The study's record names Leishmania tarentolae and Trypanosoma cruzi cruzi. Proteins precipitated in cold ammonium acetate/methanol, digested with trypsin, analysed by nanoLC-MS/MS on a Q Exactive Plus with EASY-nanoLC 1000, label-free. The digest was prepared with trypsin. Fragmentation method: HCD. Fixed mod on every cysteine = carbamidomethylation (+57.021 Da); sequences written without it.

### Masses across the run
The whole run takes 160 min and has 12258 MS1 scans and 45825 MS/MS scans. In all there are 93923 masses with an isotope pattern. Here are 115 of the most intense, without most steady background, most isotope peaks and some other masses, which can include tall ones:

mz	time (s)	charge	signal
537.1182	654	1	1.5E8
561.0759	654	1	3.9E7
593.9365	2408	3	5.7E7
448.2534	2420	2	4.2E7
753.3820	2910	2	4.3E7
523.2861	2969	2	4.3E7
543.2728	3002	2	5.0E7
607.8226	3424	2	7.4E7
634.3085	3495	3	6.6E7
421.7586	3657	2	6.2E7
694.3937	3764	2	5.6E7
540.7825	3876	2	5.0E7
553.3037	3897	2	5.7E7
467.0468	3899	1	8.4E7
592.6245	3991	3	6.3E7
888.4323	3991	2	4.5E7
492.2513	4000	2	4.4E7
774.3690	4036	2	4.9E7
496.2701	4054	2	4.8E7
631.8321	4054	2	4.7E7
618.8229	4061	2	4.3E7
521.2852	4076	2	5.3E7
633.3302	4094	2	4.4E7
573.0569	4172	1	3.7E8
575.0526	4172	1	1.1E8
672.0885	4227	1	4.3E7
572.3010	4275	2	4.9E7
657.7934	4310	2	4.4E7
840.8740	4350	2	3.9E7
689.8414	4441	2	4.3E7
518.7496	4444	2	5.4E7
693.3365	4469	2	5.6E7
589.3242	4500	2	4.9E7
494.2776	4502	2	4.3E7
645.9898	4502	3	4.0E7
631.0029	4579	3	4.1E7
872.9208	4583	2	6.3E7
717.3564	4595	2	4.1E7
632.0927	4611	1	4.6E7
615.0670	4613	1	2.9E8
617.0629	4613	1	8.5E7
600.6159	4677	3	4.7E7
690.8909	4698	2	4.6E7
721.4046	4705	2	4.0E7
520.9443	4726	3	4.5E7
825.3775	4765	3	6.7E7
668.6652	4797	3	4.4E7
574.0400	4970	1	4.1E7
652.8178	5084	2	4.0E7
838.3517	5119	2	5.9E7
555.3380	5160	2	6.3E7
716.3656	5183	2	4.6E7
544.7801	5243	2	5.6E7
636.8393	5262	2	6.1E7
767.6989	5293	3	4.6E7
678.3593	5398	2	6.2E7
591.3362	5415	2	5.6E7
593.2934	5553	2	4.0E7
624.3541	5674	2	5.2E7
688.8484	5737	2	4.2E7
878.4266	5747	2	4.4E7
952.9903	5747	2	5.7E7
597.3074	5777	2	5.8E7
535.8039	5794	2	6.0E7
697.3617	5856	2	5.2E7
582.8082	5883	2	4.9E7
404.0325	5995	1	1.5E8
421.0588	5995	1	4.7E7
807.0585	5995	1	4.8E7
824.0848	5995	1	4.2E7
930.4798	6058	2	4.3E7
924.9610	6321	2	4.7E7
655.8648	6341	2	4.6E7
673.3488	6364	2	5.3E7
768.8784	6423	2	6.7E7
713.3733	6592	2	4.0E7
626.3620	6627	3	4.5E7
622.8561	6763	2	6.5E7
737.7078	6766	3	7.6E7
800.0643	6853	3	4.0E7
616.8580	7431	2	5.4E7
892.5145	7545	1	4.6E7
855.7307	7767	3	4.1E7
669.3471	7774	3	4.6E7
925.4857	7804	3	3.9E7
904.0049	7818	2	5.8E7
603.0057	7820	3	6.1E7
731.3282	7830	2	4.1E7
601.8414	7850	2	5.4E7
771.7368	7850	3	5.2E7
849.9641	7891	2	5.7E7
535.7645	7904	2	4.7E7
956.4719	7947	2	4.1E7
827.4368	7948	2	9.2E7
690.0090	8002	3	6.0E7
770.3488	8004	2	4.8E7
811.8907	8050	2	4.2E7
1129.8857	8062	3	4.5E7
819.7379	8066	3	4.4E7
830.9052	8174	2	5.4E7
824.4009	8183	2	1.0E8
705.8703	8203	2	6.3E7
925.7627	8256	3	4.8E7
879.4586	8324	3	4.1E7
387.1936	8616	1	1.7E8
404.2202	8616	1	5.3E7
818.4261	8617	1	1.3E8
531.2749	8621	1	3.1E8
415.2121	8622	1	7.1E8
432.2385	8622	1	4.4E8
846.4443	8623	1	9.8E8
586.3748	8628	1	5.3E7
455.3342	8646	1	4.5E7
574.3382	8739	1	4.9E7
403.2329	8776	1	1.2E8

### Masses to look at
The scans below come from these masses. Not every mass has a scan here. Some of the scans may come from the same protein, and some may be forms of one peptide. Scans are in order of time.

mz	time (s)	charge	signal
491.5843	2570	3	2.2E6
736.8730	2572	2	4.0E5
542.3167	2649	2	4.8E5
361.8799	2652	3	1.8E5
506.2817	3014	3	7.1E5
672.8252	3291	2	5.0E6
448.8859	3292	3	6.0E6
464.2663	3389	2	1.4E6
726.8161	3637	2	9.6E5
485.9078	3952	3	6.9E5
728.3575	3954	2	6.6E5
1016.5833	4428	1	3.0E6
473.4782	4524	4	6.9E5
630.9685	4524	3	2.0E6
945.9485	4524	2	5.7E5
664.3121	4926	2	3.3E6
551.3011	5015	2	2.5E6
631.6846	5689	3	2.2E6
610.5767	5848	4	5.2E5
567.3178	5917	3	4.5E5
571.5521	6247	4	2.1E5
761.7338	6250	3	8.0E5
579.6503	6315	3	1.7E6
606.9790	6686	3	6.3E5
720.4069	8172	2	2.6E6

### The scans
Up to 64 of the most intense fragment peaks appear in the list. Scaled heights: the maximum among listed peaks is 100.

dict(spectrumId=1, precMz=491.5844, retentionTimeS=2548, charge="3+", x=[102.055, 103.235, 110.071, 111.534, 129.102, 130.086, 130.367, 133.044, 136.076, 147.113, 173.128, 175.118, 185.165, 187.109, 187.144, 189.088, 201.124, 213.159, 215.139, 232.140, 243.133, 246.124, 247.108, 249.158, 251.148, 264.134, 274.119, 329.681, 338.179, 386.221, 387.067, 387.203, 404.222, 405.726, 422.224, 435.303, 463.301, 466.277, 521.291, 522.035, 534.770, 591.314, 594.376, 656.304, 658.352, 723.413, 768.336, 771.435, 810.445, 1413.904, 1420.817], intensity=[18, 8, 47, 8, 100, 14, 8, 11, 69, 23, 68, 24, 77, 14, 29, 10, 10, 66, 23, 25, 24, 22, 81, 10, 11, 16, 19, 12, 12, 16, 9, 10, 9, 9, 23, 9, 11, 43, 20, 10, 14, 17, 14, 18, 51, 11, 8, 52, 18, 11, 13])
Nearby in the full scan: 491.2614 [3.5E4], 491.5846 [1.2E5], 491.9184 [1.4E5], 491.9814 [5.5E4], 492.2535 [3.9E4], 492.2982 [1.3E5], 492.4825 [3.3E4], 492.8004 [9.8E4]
Match: QYLEESEKYRK
Chance of being right: 99%
Fragment ions: 129.102 [y1-H2O]; 136.076 [immonium Y]; 466.277 [y3]; 147.113 [y1]; 274.119 [b2-H2O]; 810.445 [y6]; 102.055 [immonium E]; 591.314 [y9^2]; 264.134 [a2]; 534.770 [y8^2]; 594.376 [y4]; 130.086 [y1-NH3]; 723.413 [y5]; 387.203 [b3-H2O]; 405.726 [y6^2]
Likely interfering peptide: VLLHVSTSK/2 at m/z 492.30, with 213.159 [b2]; 422.224 [y4]; 463.301 [b4]; 521.291 [y5]; 658.352 [y6]; 771.435 [y7]

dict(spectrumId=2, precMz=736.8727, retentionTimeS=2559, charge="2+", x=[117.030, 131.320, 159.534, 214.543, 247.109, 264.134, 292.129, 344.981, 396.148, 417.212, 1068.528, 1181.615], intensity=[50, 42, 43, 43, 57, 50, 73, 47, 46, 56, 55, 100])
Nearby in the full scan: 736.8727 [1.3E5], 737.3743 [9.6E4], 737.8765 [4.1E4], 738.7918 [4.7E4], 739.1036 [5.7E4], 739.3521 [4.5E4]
Match: QYLEESEKYRK
Chance of being right: 60%
Fragment ions: 1181.615 [y9]; 292.129 [b2]; 1068.528 [y8]; 264.134 [a2]

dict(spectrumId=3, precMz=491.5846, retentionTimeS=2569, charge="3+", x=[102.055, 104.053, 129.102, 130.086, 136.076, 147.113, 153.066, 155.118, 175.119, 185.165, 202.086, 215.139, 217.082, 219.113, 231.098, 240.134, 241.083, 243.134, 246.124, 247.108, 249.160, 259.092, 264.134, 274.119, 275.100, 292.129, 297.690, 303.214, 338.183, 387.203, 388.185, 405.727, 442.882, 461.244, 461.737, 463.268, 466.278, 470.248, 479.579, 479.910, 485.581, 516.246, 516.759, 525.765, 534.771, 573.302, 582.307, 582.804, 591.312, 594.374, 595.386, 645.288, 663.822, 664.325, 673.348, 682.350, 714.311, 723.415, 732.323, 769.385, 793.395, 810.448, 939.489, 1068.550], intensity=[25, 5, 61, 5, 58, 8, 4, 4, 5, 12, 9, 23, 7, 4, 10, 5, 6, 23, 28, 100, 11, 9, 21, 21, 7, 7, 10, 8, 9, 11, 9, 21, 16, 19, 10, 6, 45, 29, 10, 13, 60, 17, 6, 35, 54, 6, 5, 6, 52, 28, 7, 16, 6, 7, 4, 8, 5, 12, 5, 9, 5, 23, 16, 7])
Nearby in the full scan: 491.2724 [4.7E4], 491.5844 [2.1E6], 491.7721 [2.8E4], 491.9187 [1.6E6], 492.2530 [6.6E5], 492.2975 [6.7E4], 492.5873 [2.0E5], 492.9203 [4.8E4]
The same precursor as scan 1 and at about the same time. The peaks in common include that scan's y1, y3, y4, y5, y6, y6^2, y8^2 and y9^2.
Match: QYLEESEKYRK
Chance of being right: 99%
Fragment ions: 129.102 [y1-H2O]; 485.581 [precursor-H2O^3]; 136.076 [immonium Y]; 534.771 [y8^2]; 591.312 [y9^2]; 466.278 [y3]; 525.765 [y8-H2O^2]; 470.248 [y7^2]; 594.374 [y4]; 102.055 [immonium E]; 215.139 [int LE-CO]; 243.134 [int LE]; 810.448 [y6]; 405.727 [y6^2]; 264.134 [a2]; 274.119 [b2-H2O]; 461.244 [y7-H2O^2]; 516.246 [b4-H2O]; 645.288 [b5-H2O]; 939.489 [y7]; 723.415 [y5]; 387.203 [b3-H2O]; 231.098 [int EE-CO]; 297.690 [y4^2]; 461.737 [y7-NH3^2]; 388.185 [b3-NH3]; 259.092 [int EE]; 147.113 [y1]; 303.214 [y2]; 275.100 [b2-NH3]; 664.325 [y10-NH3^2]; 217.082 [int ES]; 292.129 [b2]; 241.083 [int EE-H2O]; 582.804 [y9-NH3^2]; 663.822 [b10^2]; 130.086 [y1-NH3]; 582.307 [y9-H2O^2]; 732.323 [b6-H2O]

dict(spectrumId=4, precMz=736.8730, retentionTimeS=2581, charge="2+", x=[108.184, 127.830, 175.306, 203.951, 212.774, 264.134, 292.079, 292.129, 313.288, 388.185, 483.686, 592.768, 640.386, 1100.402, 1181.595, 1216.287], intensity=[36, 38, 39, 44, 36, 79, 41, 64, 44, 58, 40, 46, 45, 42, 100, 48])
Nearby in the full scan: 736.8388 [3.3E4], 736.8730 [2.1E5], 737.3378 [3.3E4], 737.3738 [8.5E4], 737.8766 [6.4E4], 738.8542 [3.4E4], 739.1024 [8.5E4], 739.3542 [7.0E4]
Match: QYLEESEKYRK
Chance of being right: 60%
Fragment ions: 1181.595 [y9]; 264.134 [a2]; 292.129 [b2]; 388.185 [b3-NH3]

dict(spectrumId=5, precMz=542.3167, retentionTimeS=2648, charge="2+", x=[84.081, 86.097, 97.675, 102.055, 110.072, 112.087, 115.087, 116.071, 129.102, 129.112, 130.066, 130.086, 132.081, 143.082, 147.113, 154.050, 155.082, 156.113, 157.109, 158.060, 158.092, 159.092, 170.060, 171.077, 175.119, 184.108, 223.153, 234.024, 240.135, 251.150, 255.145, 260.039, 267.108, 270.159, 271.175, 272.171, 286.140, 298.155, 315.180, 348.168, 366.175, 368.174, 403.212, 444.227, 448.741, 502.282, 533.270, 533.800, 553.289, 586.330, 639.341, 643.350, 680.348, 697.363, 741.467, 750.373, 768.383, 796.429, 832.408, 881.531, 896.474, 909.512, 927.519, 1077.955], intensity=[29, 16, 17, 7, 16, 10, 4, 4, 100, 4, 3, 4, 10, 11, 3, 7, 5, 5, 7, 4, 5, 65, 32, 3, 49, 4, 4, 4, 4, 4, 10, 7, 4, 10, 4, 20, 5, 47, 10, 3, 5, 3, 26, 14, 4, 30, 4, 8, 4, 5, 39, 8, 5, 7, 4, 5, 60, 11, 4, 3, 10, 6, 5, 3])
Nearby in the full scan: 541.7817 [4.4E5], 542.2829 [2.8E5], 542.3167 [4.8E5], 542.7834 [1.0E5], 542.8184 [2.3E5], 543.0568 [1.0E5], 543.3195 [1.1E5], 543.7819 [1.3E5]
Match: RGETGPVVLR
Chance of being right: 99%
Fragment ions: 175.119 [y1]; 86.097 [immonium L/I]; 444.227 [b4]; 796.429 [b8]; 315.180 [a3]; 112.087 [immonium R-NH3]; 533.800 [precursor-NH3^2]; 102.055 [immonium E]; 697.363 [b7]; 157.109 [y1-H2O]; 909.512 [b9]; 158.092 [y1-NH3]; 680.348 [b7-NH3]; 927.519 [y9]; 271.175 [y2-NH3]; 129.112 [a1]; 741.467 [y7]
Likely interfering peptide: WKEHVMPR/2 at m/z 541.78, with 272.171 [y2]; 403.212 [y3]; 502.282 [y4]; 639.341 [y5]; 768.383 [y6]; 896.474 [y7]

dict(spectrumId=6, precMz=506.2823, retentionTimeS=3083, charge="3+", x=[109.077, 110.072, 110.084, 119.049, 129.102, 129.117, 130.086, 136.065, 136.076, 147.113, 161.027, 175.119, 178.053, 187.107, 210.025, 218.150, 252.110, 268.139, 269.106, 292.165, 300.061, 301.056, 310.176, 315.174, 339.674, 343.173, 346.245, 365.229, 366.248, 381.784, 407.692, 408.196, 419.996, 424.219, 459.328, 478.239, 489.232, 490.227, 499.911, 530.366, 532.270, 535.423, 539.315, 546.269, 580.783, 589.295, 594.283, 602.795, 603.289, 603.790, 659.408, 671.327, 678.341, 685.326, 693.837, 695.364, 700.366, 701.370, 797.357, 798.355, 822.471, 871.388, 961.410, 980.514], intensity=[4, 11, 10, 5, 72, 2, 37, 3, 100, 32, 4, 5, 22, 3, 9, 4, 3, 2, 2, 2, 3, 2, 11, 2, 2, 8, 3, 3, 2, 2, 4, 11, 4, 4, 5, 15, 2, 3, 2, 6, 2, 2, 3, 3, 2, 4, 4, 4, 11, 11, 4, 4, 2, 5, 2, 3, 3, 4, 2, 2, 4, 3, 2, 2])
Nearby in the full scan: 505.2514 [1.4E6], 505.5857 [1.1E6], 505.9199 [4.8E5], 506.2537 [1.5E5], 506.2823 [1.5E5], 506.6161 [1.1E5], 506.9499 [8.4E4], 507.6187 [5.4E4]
Match: KVHMAQYEALKAK
Chance of being right: 99%
Fragment ions: 136.076 [immonium Y]; 129.102 [y1-H2O]; 130.086 [y1-NH3]; 147.113 [y1]; 110.072 [immonium H]; 530.366 [y5]; 459.328 [y4]; 218.150 [y2]; 822.471 [y7]; 659.408 [y6]; 346.245 [y3]; 695.364 [b6]; 365.229 [b3]; 678.341 [b6-NH3]; 269.106 [int HM]; 339.674 [b6-NH3^2]

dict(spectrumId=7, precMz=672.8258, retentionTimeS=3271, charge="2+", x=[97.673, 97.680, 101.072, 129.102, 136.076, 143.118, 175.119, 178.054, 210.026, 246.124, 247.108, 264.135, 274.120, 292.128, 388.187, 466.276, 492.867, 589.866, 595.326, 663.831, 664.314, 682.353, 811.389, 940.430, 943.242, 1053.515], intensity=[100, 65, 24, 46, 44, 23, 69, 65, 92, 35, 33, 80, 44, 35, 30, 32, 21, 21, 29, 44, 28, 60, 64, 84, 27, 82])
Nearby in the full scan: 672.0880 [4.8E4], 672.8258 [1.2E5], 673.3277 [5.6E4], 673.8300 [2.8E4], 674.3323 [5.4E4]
Against scan 1, this peptide measures about 128.09 Da lighter. Moved by the same mass: scan 1's y4 to 466.276 (y3 here), y5 to 595.326 (y4 here), y6 to 682.353 (y5 here).
Match: QYLEESEKYR
Chance of being right: 99%
Fragment ions: 940.430 [y7]; 1053.515 [y8]; 264.135 [a2]; 175.119 [y1]; 811.389 [y6]; 682.353 [y5]; 274.120 [b2-H2O]; 663.831 [precursor-H2O^2]; 136.076 [immonium Y]; 292.128 [b2]; 466.276 [y3]; 388.187 [b3-NH3]; 595.326 [y4]; 664.314 [precursor-NH3^2]; 101.072 [a1]

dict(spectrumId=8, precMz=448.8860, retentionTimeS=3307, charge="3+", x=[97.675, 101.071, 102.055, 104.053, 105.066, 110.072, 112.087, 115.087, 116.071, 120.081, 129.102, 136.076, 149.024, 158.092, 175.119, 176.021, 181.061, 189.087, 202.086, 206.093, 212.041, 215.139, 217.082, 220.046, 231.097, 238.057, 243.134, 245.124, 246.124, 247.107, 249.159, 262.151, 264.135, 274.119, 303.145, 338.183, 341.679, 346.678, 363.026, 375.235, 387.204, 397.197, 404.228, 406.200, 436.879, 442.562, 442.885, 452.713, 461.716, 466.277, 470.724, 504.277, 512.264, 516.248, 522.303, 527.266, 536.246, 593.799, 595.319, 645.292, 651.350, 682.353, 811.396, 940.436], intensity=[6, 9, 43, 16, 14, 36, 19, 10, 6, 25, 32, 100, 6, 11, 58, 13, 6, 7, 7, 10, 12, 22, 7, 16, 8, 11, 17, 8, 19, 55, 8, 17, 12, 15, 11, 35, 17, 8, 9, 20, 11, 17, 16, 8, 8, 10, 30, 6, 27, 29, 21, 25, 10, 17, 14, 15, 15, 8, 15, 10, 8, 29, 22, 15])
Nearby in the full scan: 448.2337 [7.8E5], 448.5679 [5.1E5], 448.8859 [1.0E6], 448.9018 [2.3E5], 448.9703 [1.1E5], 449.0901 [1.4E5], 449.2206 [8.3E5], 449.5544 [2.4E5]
Same neutral mass as scan 7, at another charge. Shared peaks include scan 7's y1, y3, y4, y5, y6 and y7.
Match: QYLEESEKYR
Chance of being right: 99%
Fragment ions: 136.076 [immonium Y]; 175.119 [y1]; 102.055 [immonium E]; 338.183 [y2]; 442.885 [precursor-H2O^3]; 682.353 [y5]; 466.277 [y3]; 461.716 [y7-H2O^2]; 215.139 [int LE-CO]; 811.396 [y6]; 470.724 [y7^2]; 112.087 [immonium R-NH3]; 397.197 [y6-H2O^2]; 243.134 [int LE]; 341.679 [y5^2]; 516.248 [b4-H2O]; 527.266 [y8^2]; 595.319 [y4]; 940.436 [y7]; 274.119 [b2-H2O]; 264.135 [a2]; 158.092 [y1-NH3]; 387.204 [b3-H2O]; 645.292 [b5-H2O]; 101.071 [a1]; 406.200 [y6^2]; 217.082 [int ES]; 189.087 [int ES-CO]
Likely interfering peptide: YRTDREFLSR/3 at m/z 448.23, with 262.151 [y2]; 375.235 [y3]; 522.303 [y4]; 536.246 [b4]; 651.350 [y5]

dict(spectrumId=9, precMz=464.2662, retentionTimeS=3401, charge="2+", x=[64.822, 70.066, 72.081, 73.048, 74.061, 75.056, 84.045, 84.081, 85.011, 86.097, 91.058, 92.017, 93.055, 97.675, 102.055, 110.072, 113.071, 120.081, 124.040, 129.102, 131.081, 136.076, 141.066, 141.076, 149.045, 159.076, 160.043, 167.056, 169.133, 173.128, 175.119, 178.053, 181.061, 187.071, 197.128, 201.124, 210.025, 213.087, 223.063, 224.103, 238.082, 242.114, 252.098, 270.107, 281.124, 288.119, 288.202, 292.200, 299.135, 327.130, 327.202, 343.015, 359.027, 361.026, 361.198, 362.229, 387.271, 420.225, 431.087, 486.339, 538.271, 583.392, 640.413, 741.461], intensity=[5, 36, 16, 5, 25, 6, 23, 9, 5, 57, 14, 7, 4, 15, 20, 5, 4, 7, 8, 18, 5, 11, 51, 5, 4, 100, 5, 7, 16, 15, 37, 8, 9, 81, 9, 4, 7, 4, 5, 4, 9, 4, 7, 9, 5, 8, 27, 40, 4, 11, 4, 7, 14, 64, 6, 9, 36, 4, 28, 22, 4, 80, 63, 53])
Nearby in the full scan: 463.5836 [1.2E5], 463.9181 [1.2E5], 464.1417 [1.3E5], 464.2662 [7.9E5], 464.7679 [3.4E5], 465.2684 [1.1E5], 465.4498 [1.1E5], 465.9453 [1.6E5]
Relative to scan 5, this peptide measures about 156.10 Da lighter. Recurring here: scan 5's y1 and y7. Shifted by that mass: that scan's b4 to 288.119 (b3 here).
Match: GETGPVVLR
Chance of being right: 99%
Fragment ions: 159.076 [a2]; 187.071 [b2]; 583.392 [y5]; 640.413 [y6]; 86.097 [immonium L/I]; 741.461 [y7]; 292.200 [y5^2]; 175.119 [y1]; 70.066 [immonium P]; 387.271 [y3]; 288.202 [y2]; 74.061 [immonium T]; 84.045 [immonium E-H2O]; 486.339 [y4]; 102.055 [immonium E]; 169.133 [int PV-CO]; 72.081 [immonium V]; 327.130 [b4-H2O]; 197.128 [int PV]; 362.229 [y7-H2O^2]; 270.107 [b3-H2O]; 288.119 [b3]

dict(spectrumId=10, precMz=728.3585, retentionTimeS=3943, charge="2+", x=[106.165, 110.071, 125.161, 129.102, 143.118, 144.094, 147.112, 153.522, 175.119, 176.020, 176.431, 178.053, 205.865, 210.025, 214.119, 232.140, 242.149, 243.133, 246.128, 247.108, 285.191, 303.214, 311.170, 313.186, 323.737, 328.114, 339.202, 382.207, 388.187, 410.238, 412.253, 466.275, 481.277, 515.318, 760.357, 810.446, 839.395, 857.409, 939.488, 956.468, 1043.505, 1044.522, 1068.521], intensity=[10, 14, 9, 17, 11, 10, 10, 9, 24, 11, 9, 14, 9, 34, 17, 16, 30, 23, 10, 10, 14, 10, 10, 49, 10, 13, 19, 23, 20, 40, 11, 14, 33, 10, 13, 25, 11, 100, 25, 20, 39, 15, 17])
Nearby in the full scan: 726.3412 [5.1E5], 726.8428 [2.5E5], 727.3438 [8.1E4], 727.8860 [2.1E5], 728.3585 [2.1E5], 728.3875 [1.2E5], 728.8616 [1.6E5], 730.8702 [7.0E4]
Against scan 1, this peptide measures about 17.03 Da lighter. Shared peaks include scan 1's y1, y3 and y6.
Match: (pyro)-QYLEESEKYRK
Chance of being right: 99%
Fragment ions: 810.446 [y6]; 939.488 [y7]; 388.187 [b3]; 129.102 [y1-H2O]; 1068.521 [y8]; 466.275 [y3]; 303.214 [y2]; 247.108 [a2]; 147.112 [y1]
Likely interfering peptide: VAAAVSVPPASSADGR/2 at m/z 727.88, with 175.119 [y1]; 232.140 [y2]; 242.149 [b3]; 313.186 [b4]; 412.253 [b5]; 760.357 [y8]; 857.409 [y9]; 1043.505 [y11]

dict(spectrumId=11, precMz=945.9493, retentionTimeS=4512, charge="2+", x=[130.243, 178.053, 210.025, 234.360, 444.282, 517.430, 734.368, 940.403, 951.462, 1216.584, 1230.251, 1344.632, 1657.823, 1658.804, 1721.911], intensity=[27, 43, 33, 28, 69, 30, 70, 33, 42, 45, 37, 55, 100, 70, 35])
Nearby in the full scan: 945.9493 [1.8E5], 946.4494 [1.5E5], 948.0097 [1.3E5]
Match: GMTEKQYLEESEKYR
Chance of being right: 60%
Fragment ions: 1344.632 [y10]; 1216.584 [y9]; 951.462 [b8]

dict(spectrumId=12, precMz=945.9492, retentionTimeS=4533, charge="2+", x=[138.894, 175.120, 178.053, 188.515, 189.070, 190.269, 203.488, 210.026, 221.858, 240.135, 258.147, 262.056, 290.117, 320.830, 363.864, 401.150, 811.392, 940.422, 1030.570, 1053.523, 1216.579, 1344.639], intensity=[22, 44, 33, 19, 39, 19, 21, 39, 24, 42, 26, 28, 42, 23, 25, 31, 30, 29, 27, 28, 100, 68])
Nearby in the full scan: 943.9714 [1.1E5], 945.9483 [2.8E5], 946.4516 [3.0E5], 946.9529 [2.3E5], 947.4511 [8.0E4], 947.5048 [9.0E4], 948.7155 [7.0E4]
Compared with scan 7, the neutral mass is about 546.25 Da heavier. Recurring here: that scan's y1, y6, y7 and y8.
Match: GMTEKQYLEESEKYR
Chance of being right: 99%
Fragment ions: 1216.579 [y9]; 1344.639 [y10]; 175.120 [y1]; 240.135 [int EK-H2O]; 290.117 [b3]; 189.070 [b2]; 401.150 [b4-H2O]; 811.392 [y6]; 940.422 [y7]; 1053.523 [y8]; 258.147 [int EK]

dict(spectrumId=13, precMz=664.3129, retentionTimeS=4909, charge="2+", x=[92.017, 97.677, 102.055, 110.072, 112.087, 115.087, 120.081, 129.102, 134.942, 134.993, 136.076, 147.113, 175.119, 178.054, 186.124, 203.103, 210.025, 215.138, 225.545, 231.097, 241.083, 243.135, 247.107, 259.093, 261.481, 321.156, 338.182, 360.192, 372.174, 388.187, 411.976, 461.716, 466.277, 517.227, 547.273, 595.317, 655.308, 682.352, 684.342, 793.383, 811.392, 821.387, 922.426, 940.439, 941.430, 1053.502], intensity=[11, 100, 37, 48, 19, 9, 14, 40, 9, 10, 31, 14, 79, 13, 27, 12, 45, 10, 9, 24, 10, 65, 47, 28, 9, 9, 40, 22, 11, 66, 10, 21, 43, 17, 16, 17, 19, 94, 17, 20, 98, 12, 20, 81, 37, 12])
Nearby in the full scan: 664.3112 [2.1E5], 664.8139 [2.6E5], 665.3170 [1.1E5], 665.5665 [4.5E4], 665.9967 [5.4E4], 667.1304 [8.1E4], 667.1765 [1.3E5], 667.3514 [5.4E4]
Relative to scan 8, this peptide measures about 17.02 Da lighter. The peaks in common include that scan's y1, y2, y3, y4, y5, y6 and y7.
Match: (pyro)-QYLEESEKYR
Chance of being right: 99%
Fragment ions: 811.392 [y6]; 682.352 [y5]; 940.439 [y7]; 175.119 [y1]; 388.187 [b3]; 243.135 [int LE]; 247.107 [a2]; 466.277 [y3]; 338.182 [y2]; 102.055 [immonium E]; 136.076 [immonium Y]; 259.093 [int EE]; 231.097 [int EE-CO]; 360.192 [a3]; 461.716 [y7-H2O^2]; 922.426 [y7-H2O]; 793.383 [y6-H2O]; 112.087 [immonium R-NH3]; 655.308 [precursor-H2O^2]; 517.227 [b4]; 595.317 [y4]; 372.174 [int LEE]; 215.138 [int LE-CO]; 241.083 [int EE-H2O]; 321.156 [y2-NH3]

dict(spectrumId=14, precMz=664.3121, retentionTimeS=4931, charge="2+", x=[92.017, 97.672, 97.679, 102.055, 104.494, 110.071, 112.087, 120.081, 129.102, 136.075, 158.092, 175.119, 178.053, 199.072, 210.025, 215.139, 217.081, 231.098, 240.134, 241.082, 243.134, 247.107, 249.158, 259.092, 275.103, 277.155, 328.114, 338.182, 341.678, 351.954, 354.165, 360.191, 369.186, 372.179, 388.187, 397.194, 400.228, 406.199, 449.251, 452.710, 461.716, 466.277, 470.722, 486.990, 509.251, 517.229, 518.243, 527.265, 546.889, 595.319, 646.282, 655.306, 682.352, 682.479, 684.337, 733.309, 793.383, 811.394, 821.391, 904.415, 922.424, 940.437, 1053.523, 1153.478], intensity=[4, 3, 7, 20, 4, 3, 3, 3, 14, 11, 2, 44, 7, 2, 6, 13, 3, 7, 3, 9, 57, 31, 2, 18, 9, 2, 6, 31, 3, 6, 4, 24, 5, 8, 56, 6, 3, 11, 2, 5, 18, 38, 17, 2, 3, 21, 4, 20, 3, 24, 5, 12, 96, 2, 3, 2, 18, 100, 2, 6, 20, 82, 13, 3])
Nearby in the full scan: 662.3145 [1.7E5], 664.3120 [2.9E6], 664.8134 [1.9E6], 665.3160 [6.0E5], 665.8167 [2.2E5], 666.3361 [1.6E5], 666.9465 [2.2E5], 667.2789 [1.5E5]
Same precursor as scan 13 and at about the same time. Shared peaks include that scan's b4, y1, y2, y3, y4, y5, y6 and y7.
Match: (pyro)-QYLEESEKYR
Chance of being right: 99%
Fragment ions: 811.394 [y6]; 682.352 [y5]; 940.437 [y7]; 243.134 [int LE]; 388.187 [b3]; 175.119 [y1]; 466.277 [y3]; 338.182 [y2]; 247.107 [a2]; 595.319 [y4]; 360.191 [a3]; 517.229 [b4]; 527.265 [y8^2]; 922.424 [y7-H2O]; 102.055 [immonium E]; 259.092 [int EE]; 793.383 [y6-H2O]; 461.716 [y7-H2O^2]; 470.722 [y7^2]; 1053.523 [y8]; 215.139 [int LE-CO]; 655.306 [precursor-H2O^2]; 406.199 [y6^2]; 136.075 [immonium Y]; 241.082 [int EE-H2O]; 275.103 [b2]; 372.179 [int LEE]; 231.098 [int EE-CO]; 397.194 [y6-H2O^2]; 354.165 [int LEE-H2O]; 341.678 [y5^2]; 112.087 [immonium R-NH3]; 217.081 [int ES]; 249.158 [int YL-CO]; 449.251 [y3-NH3]; 199.072 [int ES-H2O]; 277.155 [int YL]; 158.092 [y1-NH3]; 733.309 [b6]

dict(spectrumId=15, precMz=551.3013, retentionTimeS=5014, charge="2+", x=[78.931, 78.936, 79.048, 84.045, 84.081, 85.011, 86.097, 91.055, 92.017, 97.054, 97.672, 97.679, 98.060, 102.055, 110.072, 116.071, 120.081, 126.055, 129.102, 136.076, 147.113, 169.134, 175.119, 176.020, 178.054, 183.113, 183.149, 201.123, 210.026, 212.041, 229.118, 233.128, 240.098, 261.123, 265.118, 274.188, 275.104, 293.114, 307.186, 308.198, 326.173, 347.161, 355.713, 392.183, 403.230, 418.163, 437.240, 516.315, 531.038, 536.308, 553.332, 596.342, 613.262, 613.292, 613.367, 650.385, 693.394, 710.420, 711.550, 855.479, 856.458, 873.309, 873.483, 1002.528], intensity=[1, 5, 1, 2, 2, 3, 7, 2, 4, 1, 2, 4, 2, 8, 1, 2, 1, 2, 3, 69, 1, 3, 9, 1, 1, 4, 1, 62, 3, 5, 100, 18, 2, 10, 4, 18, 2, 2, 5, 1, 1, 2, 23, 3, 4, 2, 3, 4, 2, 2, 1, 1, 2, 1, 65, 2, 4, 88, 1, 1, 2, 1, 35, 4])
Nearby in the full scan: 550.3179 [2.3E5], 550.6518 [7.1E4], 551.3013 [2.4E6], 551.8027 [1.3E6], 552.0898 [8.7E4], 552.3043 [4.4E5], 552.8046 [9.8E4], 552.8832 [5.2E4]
Match: VEYPPIEVR
Chance of being right: 99%
Fragment ions: 229.118 [b2]; 710.420 [y6]; 136.076 [immonium Y]; 613.367 [y5]; 201.123 [a2]; 873.483 [y7]; 355.713 [y6^2]; 274.188 [y2]; 233.128 [int YP-CO]; 261.123 [int YP]; 175.119 [y1]; 102.055 [immonium E]; 86.097 [immonium L/I]; 307.186 [y5^2]; 693.394 [y6-NH3]; 265.118 [int EY-CO]; 403.230 [y3]; 516.315 [y4]; 1002.528 [y8]; 437.240 [int PPIE]; 392.183 [b3]; 84.045 [immonium E-H2O]; 293.114 [int EY]; 536.308 [int PPIEV]; 856.458 [y7-NH3]; 275.104 [int EY-H2O]; 596.342 [y5-NH3]; 308.198 [int PPI]; 855.479 [y7-H2O]

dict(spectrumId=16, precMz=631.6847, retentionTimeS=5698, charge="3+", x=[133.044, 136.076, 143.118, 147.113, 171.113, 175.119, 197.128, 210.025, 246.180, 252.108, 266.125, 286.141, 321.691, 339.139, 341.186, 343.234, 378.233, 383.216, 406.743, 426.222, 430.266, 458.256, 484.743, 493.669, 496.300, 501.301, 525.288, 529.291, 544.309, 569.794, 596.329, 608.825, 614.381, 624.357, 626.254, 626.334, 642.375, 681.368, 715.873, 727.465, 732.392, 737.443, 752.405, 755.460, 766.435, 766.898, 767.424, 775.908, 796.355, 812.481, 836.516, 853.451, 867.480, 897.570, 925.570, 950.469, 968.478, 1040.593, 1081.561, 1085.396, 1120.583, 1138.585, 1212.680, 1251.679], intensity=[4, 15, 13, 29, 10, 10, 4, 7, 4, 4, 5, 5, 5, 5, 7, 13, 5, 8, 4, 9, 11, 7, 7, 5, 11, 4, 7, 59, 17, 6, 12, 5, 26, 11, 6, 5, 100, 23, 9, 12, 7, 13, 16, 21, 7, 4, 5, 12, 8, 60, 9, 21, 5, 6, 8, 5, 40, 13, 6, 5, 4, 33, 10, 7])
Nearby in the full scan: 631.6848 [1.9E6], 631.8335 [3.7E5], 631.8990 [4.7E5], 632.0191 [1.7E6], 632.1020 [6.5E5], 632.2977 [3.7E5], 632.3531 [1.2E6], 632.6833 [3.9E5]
Match: RMGIAIIGIDTAHNSPVK
Chance of being right: 99%
Fragment ions: 642.375 [b6]; 812.481 [b8]; 529.291 [b5]; 968.478 [y9]; 1138.585 [y11]; 147.113 [y1]; 614.381 [a6]; 681.368 [y6]; 755.460 [b7]; 853.451 [y8]; 544.309 [y5]; 752.405 [y7]; 343.234 [y3]; 737.443 [b7-H2O]; 1040.593 [b10]; 143.118 [int GI-CO]; 727.465 [a7]; 775.908 [b15^2]; 430.266 [y4]; 1212.680 [b12]; 171.113 [int GI]; 925.570 [b9]; 732.392 [b14^2]; 341.186 [y6^2]; 1251.679 [y12]; 484.743 [y9^2]; 458.256 [b4]; 1081.561 [y10]; 569.794 [y11^2]; 897.570 [a9]; 286.141 [int GID]; 339.139 [int HNS]; 950.469 [y9-H2O]; 626.334 [y12^2]; 321.691 [b6^2]; 378.233 [b7^2]; 406.743 [b8^2]; 766.898 [b15-H2O^2]; 252.108 [int HN]; 246.180 [y2]; 1120.583 [y11-H2O]; 197.128 [int PV]

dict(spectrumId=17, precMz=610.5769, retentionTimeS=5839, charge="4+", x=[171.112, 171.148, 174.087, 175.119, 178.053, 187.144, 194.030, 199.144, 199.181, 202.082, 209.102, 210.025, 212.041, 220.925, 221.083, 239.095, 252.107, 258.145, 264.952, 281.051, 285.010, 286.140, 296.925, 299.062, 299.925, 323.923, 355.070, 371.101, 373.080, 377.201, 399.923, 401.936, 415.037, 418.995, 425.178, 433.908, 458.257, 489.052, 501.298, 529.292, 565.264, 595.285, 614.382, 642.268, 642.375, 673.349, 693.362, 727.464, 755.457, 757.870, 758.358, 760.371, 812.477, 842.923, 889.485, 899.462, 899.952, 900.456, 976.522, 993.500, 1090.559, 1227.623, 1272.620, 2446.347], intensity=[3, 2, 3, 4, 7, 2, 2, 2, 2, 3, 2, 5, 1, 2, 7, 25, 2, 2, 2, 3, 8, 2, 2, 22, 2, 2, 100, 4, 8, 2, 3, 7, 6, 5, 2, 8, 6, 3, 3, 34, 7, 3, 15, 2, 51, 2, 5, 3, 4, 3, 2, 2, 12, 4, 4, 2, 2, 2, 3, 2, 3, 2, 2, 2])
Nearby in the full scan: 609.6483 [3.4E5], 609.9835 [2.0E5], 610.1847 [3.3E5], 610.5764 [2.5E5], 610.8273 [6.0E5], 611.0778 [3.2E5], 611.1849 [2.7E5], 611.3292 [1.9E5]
Against scan 16, this peptide measures about 546.25 Da heavier. Shared peaks include scan 16's b4, b5, b6, b7 and b8. Moved by the same mass: that scan's y1 to 693.362 (y6 here), y3 to 889.485 (y8 here), y4 to 976.522 (y9 here), y5 to 1090.559 (y10 here), y6 to 1227.623 (y11 here).
Match: RMGIAIIGIDTAHNSPVKGMTEK
Chance of being right: 99%
Fragment ions: 642.375 [b6]; 529.292 [b5]; 614.382 [a6]; 812.477 [b8]; 565.264 [y5]; 458.257 [b4]; 693.362 [y6]; 842.923 [y16^2]; 755.457 [b7]; 889.485 [y8]; 1090.559 [y10]; 976.522 [y9]; 501.298 [a5]; 757.870 [y14^2]; 727.464 [a7]; 377.201 [y3]; 258.145 [y2-H2O]; 1227.623 [y11]; 425.178 [int DTAH]; 899.462 [y17^2]; 286.140 [int GID]

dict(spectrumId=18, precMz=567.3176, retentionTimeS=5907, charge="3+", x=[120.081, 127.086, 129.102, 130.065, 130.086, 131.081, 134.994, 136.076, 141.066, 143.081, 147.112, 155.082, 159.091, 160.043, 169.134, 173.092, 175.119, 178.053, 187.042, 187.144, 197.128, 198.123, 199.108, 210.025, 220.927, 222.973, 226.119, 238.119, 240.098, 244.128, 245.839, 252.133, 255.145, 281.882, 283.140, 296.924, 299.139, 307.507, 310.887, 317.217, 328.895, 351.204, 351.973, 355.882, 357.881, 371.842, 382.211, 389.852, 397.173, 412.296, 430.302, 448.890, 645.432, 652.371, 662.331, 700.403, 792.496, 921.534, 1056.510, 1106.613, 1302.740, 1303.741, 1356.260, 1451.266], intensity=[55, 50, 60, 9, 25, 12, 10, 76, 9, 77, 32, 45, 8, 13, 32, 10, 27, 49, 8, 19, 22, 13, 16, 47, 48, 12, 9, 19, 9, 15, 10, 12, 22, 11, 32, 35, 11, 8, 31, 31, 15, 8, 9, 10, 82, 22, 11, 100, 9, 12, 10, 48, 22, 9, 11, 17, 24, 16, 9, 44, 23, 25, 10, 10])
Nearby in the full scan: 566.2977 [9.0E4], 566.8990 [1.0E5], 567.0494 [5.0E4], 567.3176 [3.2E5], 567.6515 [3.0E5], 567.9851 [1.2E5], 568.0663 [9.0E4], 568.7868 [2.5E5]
Match: AATGPPVGQEFSKLGLK
Chance of being right: 99%
Fragment ions: 143.081 [b2]; 129.102 [y1-H2O]; 120.081 [immonium F]; 1106.613 [y10]; 147.112 [y1]; 283.140 [b4-H2O]; 317.217 [y3]; 130.086 [y1-NH3]; 1303.741 [y12 iso1]; 792.496 [y7]; 1302.740 [y12]; 645.432 [y6]; 700.403 [y13^2]; 921.534 [y8]; 244.128 [b3]; 252.133 [int GPP]; 382.211 [int PVGQ]; 430.302 [y4]; 226.119 [b3-H2O]; 351.204 [int GPPV]

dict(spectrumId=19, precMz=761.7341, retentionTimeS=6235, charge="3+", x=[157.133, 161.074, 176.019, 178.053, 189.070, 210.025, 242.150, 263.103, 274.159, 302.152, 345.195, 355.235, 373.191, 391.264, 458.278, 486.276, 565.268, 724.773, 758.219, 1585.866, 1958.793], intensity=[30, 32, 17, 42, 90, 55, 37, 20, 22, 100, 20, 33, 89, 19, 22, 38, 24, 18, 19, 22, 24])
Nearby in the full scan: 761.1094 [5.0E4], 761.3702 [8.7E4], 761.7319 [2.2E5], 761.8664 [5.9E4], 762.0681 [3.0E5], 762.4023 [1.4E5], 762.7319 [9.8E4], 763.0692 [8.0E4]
Against scan 17, the neutral mass is about 156.10 Da lighter. Recurring here: that scan's y5. Shifted by that mass: scan 17's b4 to 302.152 (b3 here), b5 to 373.191 (b4 here), b6 to 486.276 (b5 here).
Match: MGIAIIGIDTAHNSPVKGMTEK
Chance of being right: 60%
Fragment ions: 302.152 [b3]; 189.070 [b2]; 373.191 [b4]; 486.276 [b5]; 242.150 [int GIA]; 355.235 [int GIAI]; 161.074 [a2]; 565.268 [y5]; 274.159 [a3]; 458.278 [a5]; 345.195 [a4]

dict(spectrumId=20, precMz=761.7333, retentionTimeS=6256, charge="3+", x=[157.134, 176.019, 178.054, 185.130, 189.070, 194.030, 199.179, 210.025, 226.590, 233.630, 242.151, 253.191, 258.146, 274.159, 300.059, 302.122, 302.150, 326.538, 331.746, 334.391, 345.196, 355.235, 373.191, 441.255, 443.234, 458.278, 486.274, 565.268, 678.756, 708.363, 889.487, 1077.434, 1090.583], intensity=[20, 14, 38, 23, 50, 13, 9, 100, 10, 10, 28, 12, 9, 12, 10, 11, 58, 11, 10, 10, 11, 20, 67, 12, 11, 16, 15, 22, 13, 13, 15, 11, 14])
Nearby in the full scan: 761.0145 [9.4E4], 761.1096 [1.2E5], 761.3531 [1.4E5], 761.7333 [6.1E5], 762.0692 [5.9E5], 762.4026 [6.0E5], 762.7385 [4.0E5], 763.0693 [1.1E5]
Against scan 17, the neutral mass is about 156.10 Da lighter. The peaks in common include scan 17's y5 and y8. Moved by the same mass: scan 17's b4 to 302.150 (b3 here), b5 to 373.191 (b4 here), b6 to 486.274 (b5 here).
Match: MGIAIIGIDTAHNSPVKGMTEK
Chance of being right: 90%
Fragment ions: 373.191 [b4]; 302.150 [b3]; 189.070 [b2]; 242.151 [int GIA]; 565.268 [y5]; 355.235 [int GIAI]; 458.278 [a5]; 889.487 [y8]; 486.274 [b5]; 274.159 [a3]; 345.196 [a4]; 258.146 [y2-H2O]

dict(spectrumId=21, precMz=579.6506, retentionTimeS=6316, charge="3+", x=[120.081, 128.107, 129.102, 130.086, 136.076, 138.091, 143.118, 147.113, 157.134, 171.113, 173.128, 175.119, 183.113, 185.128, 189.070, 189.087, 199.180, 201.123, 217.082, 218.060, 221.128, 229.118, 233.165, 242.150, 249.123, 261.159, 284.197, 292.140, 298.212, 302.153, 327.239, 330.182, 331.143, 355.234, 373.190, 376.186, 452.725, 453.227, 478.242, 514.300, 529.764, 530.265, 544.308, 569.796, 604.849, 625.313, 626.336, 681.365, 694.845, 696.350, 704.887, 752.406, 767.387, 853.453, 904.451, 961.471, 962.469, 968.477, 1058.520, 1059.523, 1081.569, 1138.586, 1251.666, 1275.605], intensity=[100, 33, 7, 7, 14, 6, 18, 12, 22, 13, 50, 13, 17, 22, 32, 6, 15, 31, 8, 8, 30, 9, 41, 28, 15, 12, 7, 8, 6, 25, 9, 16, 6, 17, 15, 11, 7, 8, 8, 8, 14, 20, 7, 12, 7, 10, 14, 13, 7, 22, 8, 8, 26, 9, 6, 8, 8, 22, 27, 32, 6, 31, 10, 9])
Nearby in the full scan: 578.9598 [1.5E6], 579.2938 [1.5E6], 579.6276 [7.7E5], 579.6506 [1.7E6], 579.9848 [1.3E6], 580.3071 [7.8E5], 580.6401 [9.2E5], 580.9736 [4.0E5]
Compared with scan 16, the neutral mass is about 156.10 Da lighter. The peaks in common include scan 16's y7, y8, y9, y10, y11, y11^2, y12 and y12^2. Moved by the same mass: that scan's b4 to 302.153 (b3 here), b5 to 373.190 (b4 here).
Match: MGIAIIGIDTAHNSPVK
Chance of being right: 99%
Fragment ions: 189.070 [b2]; 1138.586 [y11]; 242.150 [int GIA]; 302.153 [b3]; 968.477 [y9]; 355.234 [int GIAI]; 373.190 [b4]; 626.336 [y12^2]; 681.365 [y6]; 147.113 [y1]; 569.796 [y11^2]; 1251.666 [y12]; 853.453 [y8]; 752.406 [y7]; 544.308 [y5]; 129.102 [y1-H2O]; 130.086 [y1-NH3]; 284.197 [int IIG]; 298.212 [int IAI]; 1081.569 [y10]
Likely interfering peptide: VTFIDTPGHAAFTAMR/3 at m/z 578.96, with 175.119 [y1]; 201.123 [b2]; 478.242 [y4]; 625.313 [y5]; 696.350 [y6]; 767.387 [y7]; 904.451 [y8]; 961.471 [y9]; 1058.520 [y10]

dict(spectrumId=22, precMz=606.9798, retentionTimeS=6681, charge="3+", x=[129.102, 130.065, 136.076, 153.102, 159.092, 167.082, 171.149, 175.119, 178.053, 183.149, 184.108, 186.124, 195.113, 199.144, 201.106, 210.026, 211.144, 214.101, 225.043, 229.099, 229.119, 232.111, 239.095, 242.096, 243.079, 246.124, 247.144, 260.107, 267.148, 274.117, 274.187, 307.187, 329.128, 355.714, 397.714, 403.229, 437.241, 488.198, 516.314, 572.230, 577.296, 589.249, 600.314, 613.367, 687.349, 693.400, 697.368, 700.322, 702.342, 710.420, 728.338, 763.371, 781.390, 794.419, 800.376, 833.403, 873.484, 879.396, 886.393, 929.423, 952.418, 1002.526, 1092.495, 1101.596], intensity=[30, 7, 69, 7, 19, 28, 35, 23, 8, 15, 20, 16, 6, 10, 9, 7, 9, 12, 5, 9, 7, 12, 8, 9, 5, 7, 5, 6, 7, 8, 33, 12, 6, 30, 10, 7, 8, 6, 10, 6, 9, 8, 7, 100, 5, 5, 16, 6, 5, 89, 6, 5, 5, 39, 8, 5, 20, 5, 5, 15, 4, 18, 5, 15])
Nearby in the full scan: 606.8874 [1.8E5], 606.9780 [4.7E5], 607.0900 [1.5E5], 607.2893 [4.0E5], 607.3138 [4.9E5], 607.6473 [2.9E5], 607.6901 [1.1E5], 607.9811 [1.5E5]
Relative to scan 15, this peptide measures about 717.33 Da heavier. Shared peaks include scan 15's y3, y4, y5, y5^2, y6, y6^2, y7 and y8.
Match: QMSWGKVEYPPIEVR
Chance of being right: 99%
Fragment ions: 613.367 [y5]; 710.420 [y6]; 136.076 [immonium Y]; 274.187 [y2]; 355.714 [y6^2]; 175.119 [y1]; 873.484 [y7]; 159.092 [immonium W]; 1002.526 [y8]; 186.124 [int GK]; 929.423 [b8-NH3]; 183.149 [int PI-CO]; 1101.596 [y9]; 232.111 [a2]; 307.187 [y5^2]; 516.314 [y4]; 242.096 [b2-H2O]; 211.144 [int PI]; 800.376 [b7-NH3]; 274.117 [int SW]; 437.241 [y7^2]; 229.119 [int VE]; 403.229 [y3]; 246.124 [int SW-CO]; 260.107 [b2]; 572.230 [b5-H2O]; 700.322 [b6-H2O]; 329.128 [b3-H2O]; 195.113 [int PP]; 693.400 [y6-NH3]; 243.079 [b2-NH3]

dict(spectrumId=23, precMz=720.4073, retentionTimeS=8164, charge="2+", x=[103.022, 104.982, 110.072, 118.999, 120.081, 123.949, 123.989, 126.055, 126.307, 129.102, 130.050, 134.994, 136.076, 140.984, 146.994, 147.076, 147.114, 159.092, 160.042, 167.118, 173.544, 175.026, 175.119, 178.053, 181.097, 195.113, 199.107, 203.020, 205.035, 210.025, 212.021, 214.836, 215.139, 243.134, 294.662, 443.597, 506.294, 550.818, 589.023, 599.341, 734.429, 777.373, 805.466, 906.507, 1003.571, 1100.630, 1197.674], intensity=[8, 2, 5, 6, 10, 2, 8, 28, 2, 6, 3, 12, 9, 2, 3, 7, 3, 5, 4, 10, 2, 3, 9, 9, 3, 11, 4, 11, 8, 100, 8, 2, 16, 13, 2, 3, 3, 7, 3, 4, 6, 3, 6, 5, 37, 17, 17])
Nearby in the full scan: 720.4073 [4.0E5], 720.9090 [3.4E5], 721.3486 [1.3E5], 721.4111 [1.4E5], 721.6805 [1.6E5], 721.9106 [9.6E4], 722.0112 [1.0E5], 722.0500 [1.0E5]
Match: IEPPPTAWFLLR
Chance of being right: 50%
Runners-up: IEPPPTAWFILR (prob. 50%)
Leucine and isoleucine cannot be told apart here.
Fragment ions for the leading candidate: 1003.571 [y8]; 1197.674 [y10]; 1100.630 [y9]; 215.139 [a2]; 243.134 [b2]; 120.081 [immonium F]; 175.119 [y1]; 550.818 [y9^2]; 805.466 [y6]; 734.429 [y5]; 906.507 [y7]; 159.092 [immonium W]; 599.341 [y10^2]

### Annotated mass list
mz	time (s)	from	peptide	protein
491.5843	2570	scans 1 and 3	QYLEESEKYRK	Ribosomal protein L11, putative (A0A640KJI4)
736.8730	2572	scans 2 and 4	QYLEESEKYRK (uncertain)	Ribosomal protein L11, putative (A0A640KJI4), if the peptide is right
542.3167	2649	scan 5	RGETGPVVLR	Ribosomal protein L11, putative (A0A640KJI4)
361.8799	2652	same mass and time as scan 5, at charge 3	RGETGPVVLR	Ribosomal protein L11, putative (A0A640KJI4)
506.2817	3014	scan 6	KVHMAQYEALKAK	Ribosomal protein L11, putative (A0A640KJI4)
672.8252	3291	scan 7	QYLEESEKYR	Ribosomal protein L11, putative (A0A640KJI4)
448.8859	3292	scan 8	QYLEESEKYR	Ribosomal protein L11, putative (A0A640KJI4)
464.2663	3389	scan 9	GETGPVVLR	Ribosomal protein L11, putative (A0A640KJI4)
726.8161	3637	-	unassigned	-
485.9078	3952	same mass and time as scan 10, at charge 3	(pyro)-QYLEESEKYRK	Ribosomal protein L11, putative (A0A640KJI4)
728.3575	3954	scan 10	(pyro)-QYLEESEKYRK	Ribosomal protein L11, putative (A0A640KJI4)
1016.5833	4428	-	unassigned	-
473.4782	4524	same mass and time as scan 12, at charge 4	GMTEKQYLEESEKYR	Ribosomal protein L11, putative (A0A640KJI4)
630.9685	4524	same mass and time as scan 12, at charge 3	GMTEKQYLEESEKYR	Ribosomal protein L11, putative (A0A640KJI4)
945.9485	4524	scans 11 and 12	GMTEKQYLEESEKYR	Ribosomal protein L11, putative (A0A640KJI4)
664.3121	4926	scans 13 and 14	(pyro)-QYLEESEKYR	Ribosomal protein L11, putative (A0A640KJI4)
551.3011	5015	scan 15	VEYPPIEVR	Ribosomal protein L11, putative (A0A640KJI4)
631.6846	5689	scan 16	RMGIAIIGIDTAHNSPVK	Ribosomal protein L11, putative (A0A640KJI4)
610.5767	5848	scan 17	RMGIAIIGIDTAHNSPVKGMTEK	Ribosomal protein L11, putative (A0A640KJI4)
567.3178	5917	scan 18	AATGPPVGQEFSKLGLK	Ribosomal protein L11, putative (A0A640KJI4)
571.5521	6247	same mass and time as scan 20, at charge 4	MGIAIIGIDTAHNSPVKGMTEK	Ribosomal protein L11, putative (A0A640KJI4)
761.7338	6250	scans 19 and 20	MGIAIIGIDTAHNSPVKGMTEK	Ribosomal protein L11, putative (A0A640KJI4)
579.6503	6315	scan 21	MGIAIIGIDTAHNSPVK	Ribosomal protein L11, putative (A0A640KJI4)
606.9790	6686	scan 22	QMSWGKVEYPPIEVR	Ribosomal protein L11, putative (A0A640KJI4)
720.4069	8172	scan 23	IEPPPTAWFLLR (I or L uncertain)	Ribosomal protein L11, putative (A0A640KJI4)

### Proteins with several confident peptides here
- Scans 1, 3, 5, 6, 7, 8, 9, 10, 12, 13, 14, 15, 16, 17, 18, 20, 21, 22 and 23: 14 peptides of Ribosomal protein L11, putative (LtaPh_2722900, A0A640KJI4). These scans cover residues 62-78, 116-127, 133-142, 162-176 and 186-231 of its 345 residues. Scans 2, 4, 11 and 19 may belong here too.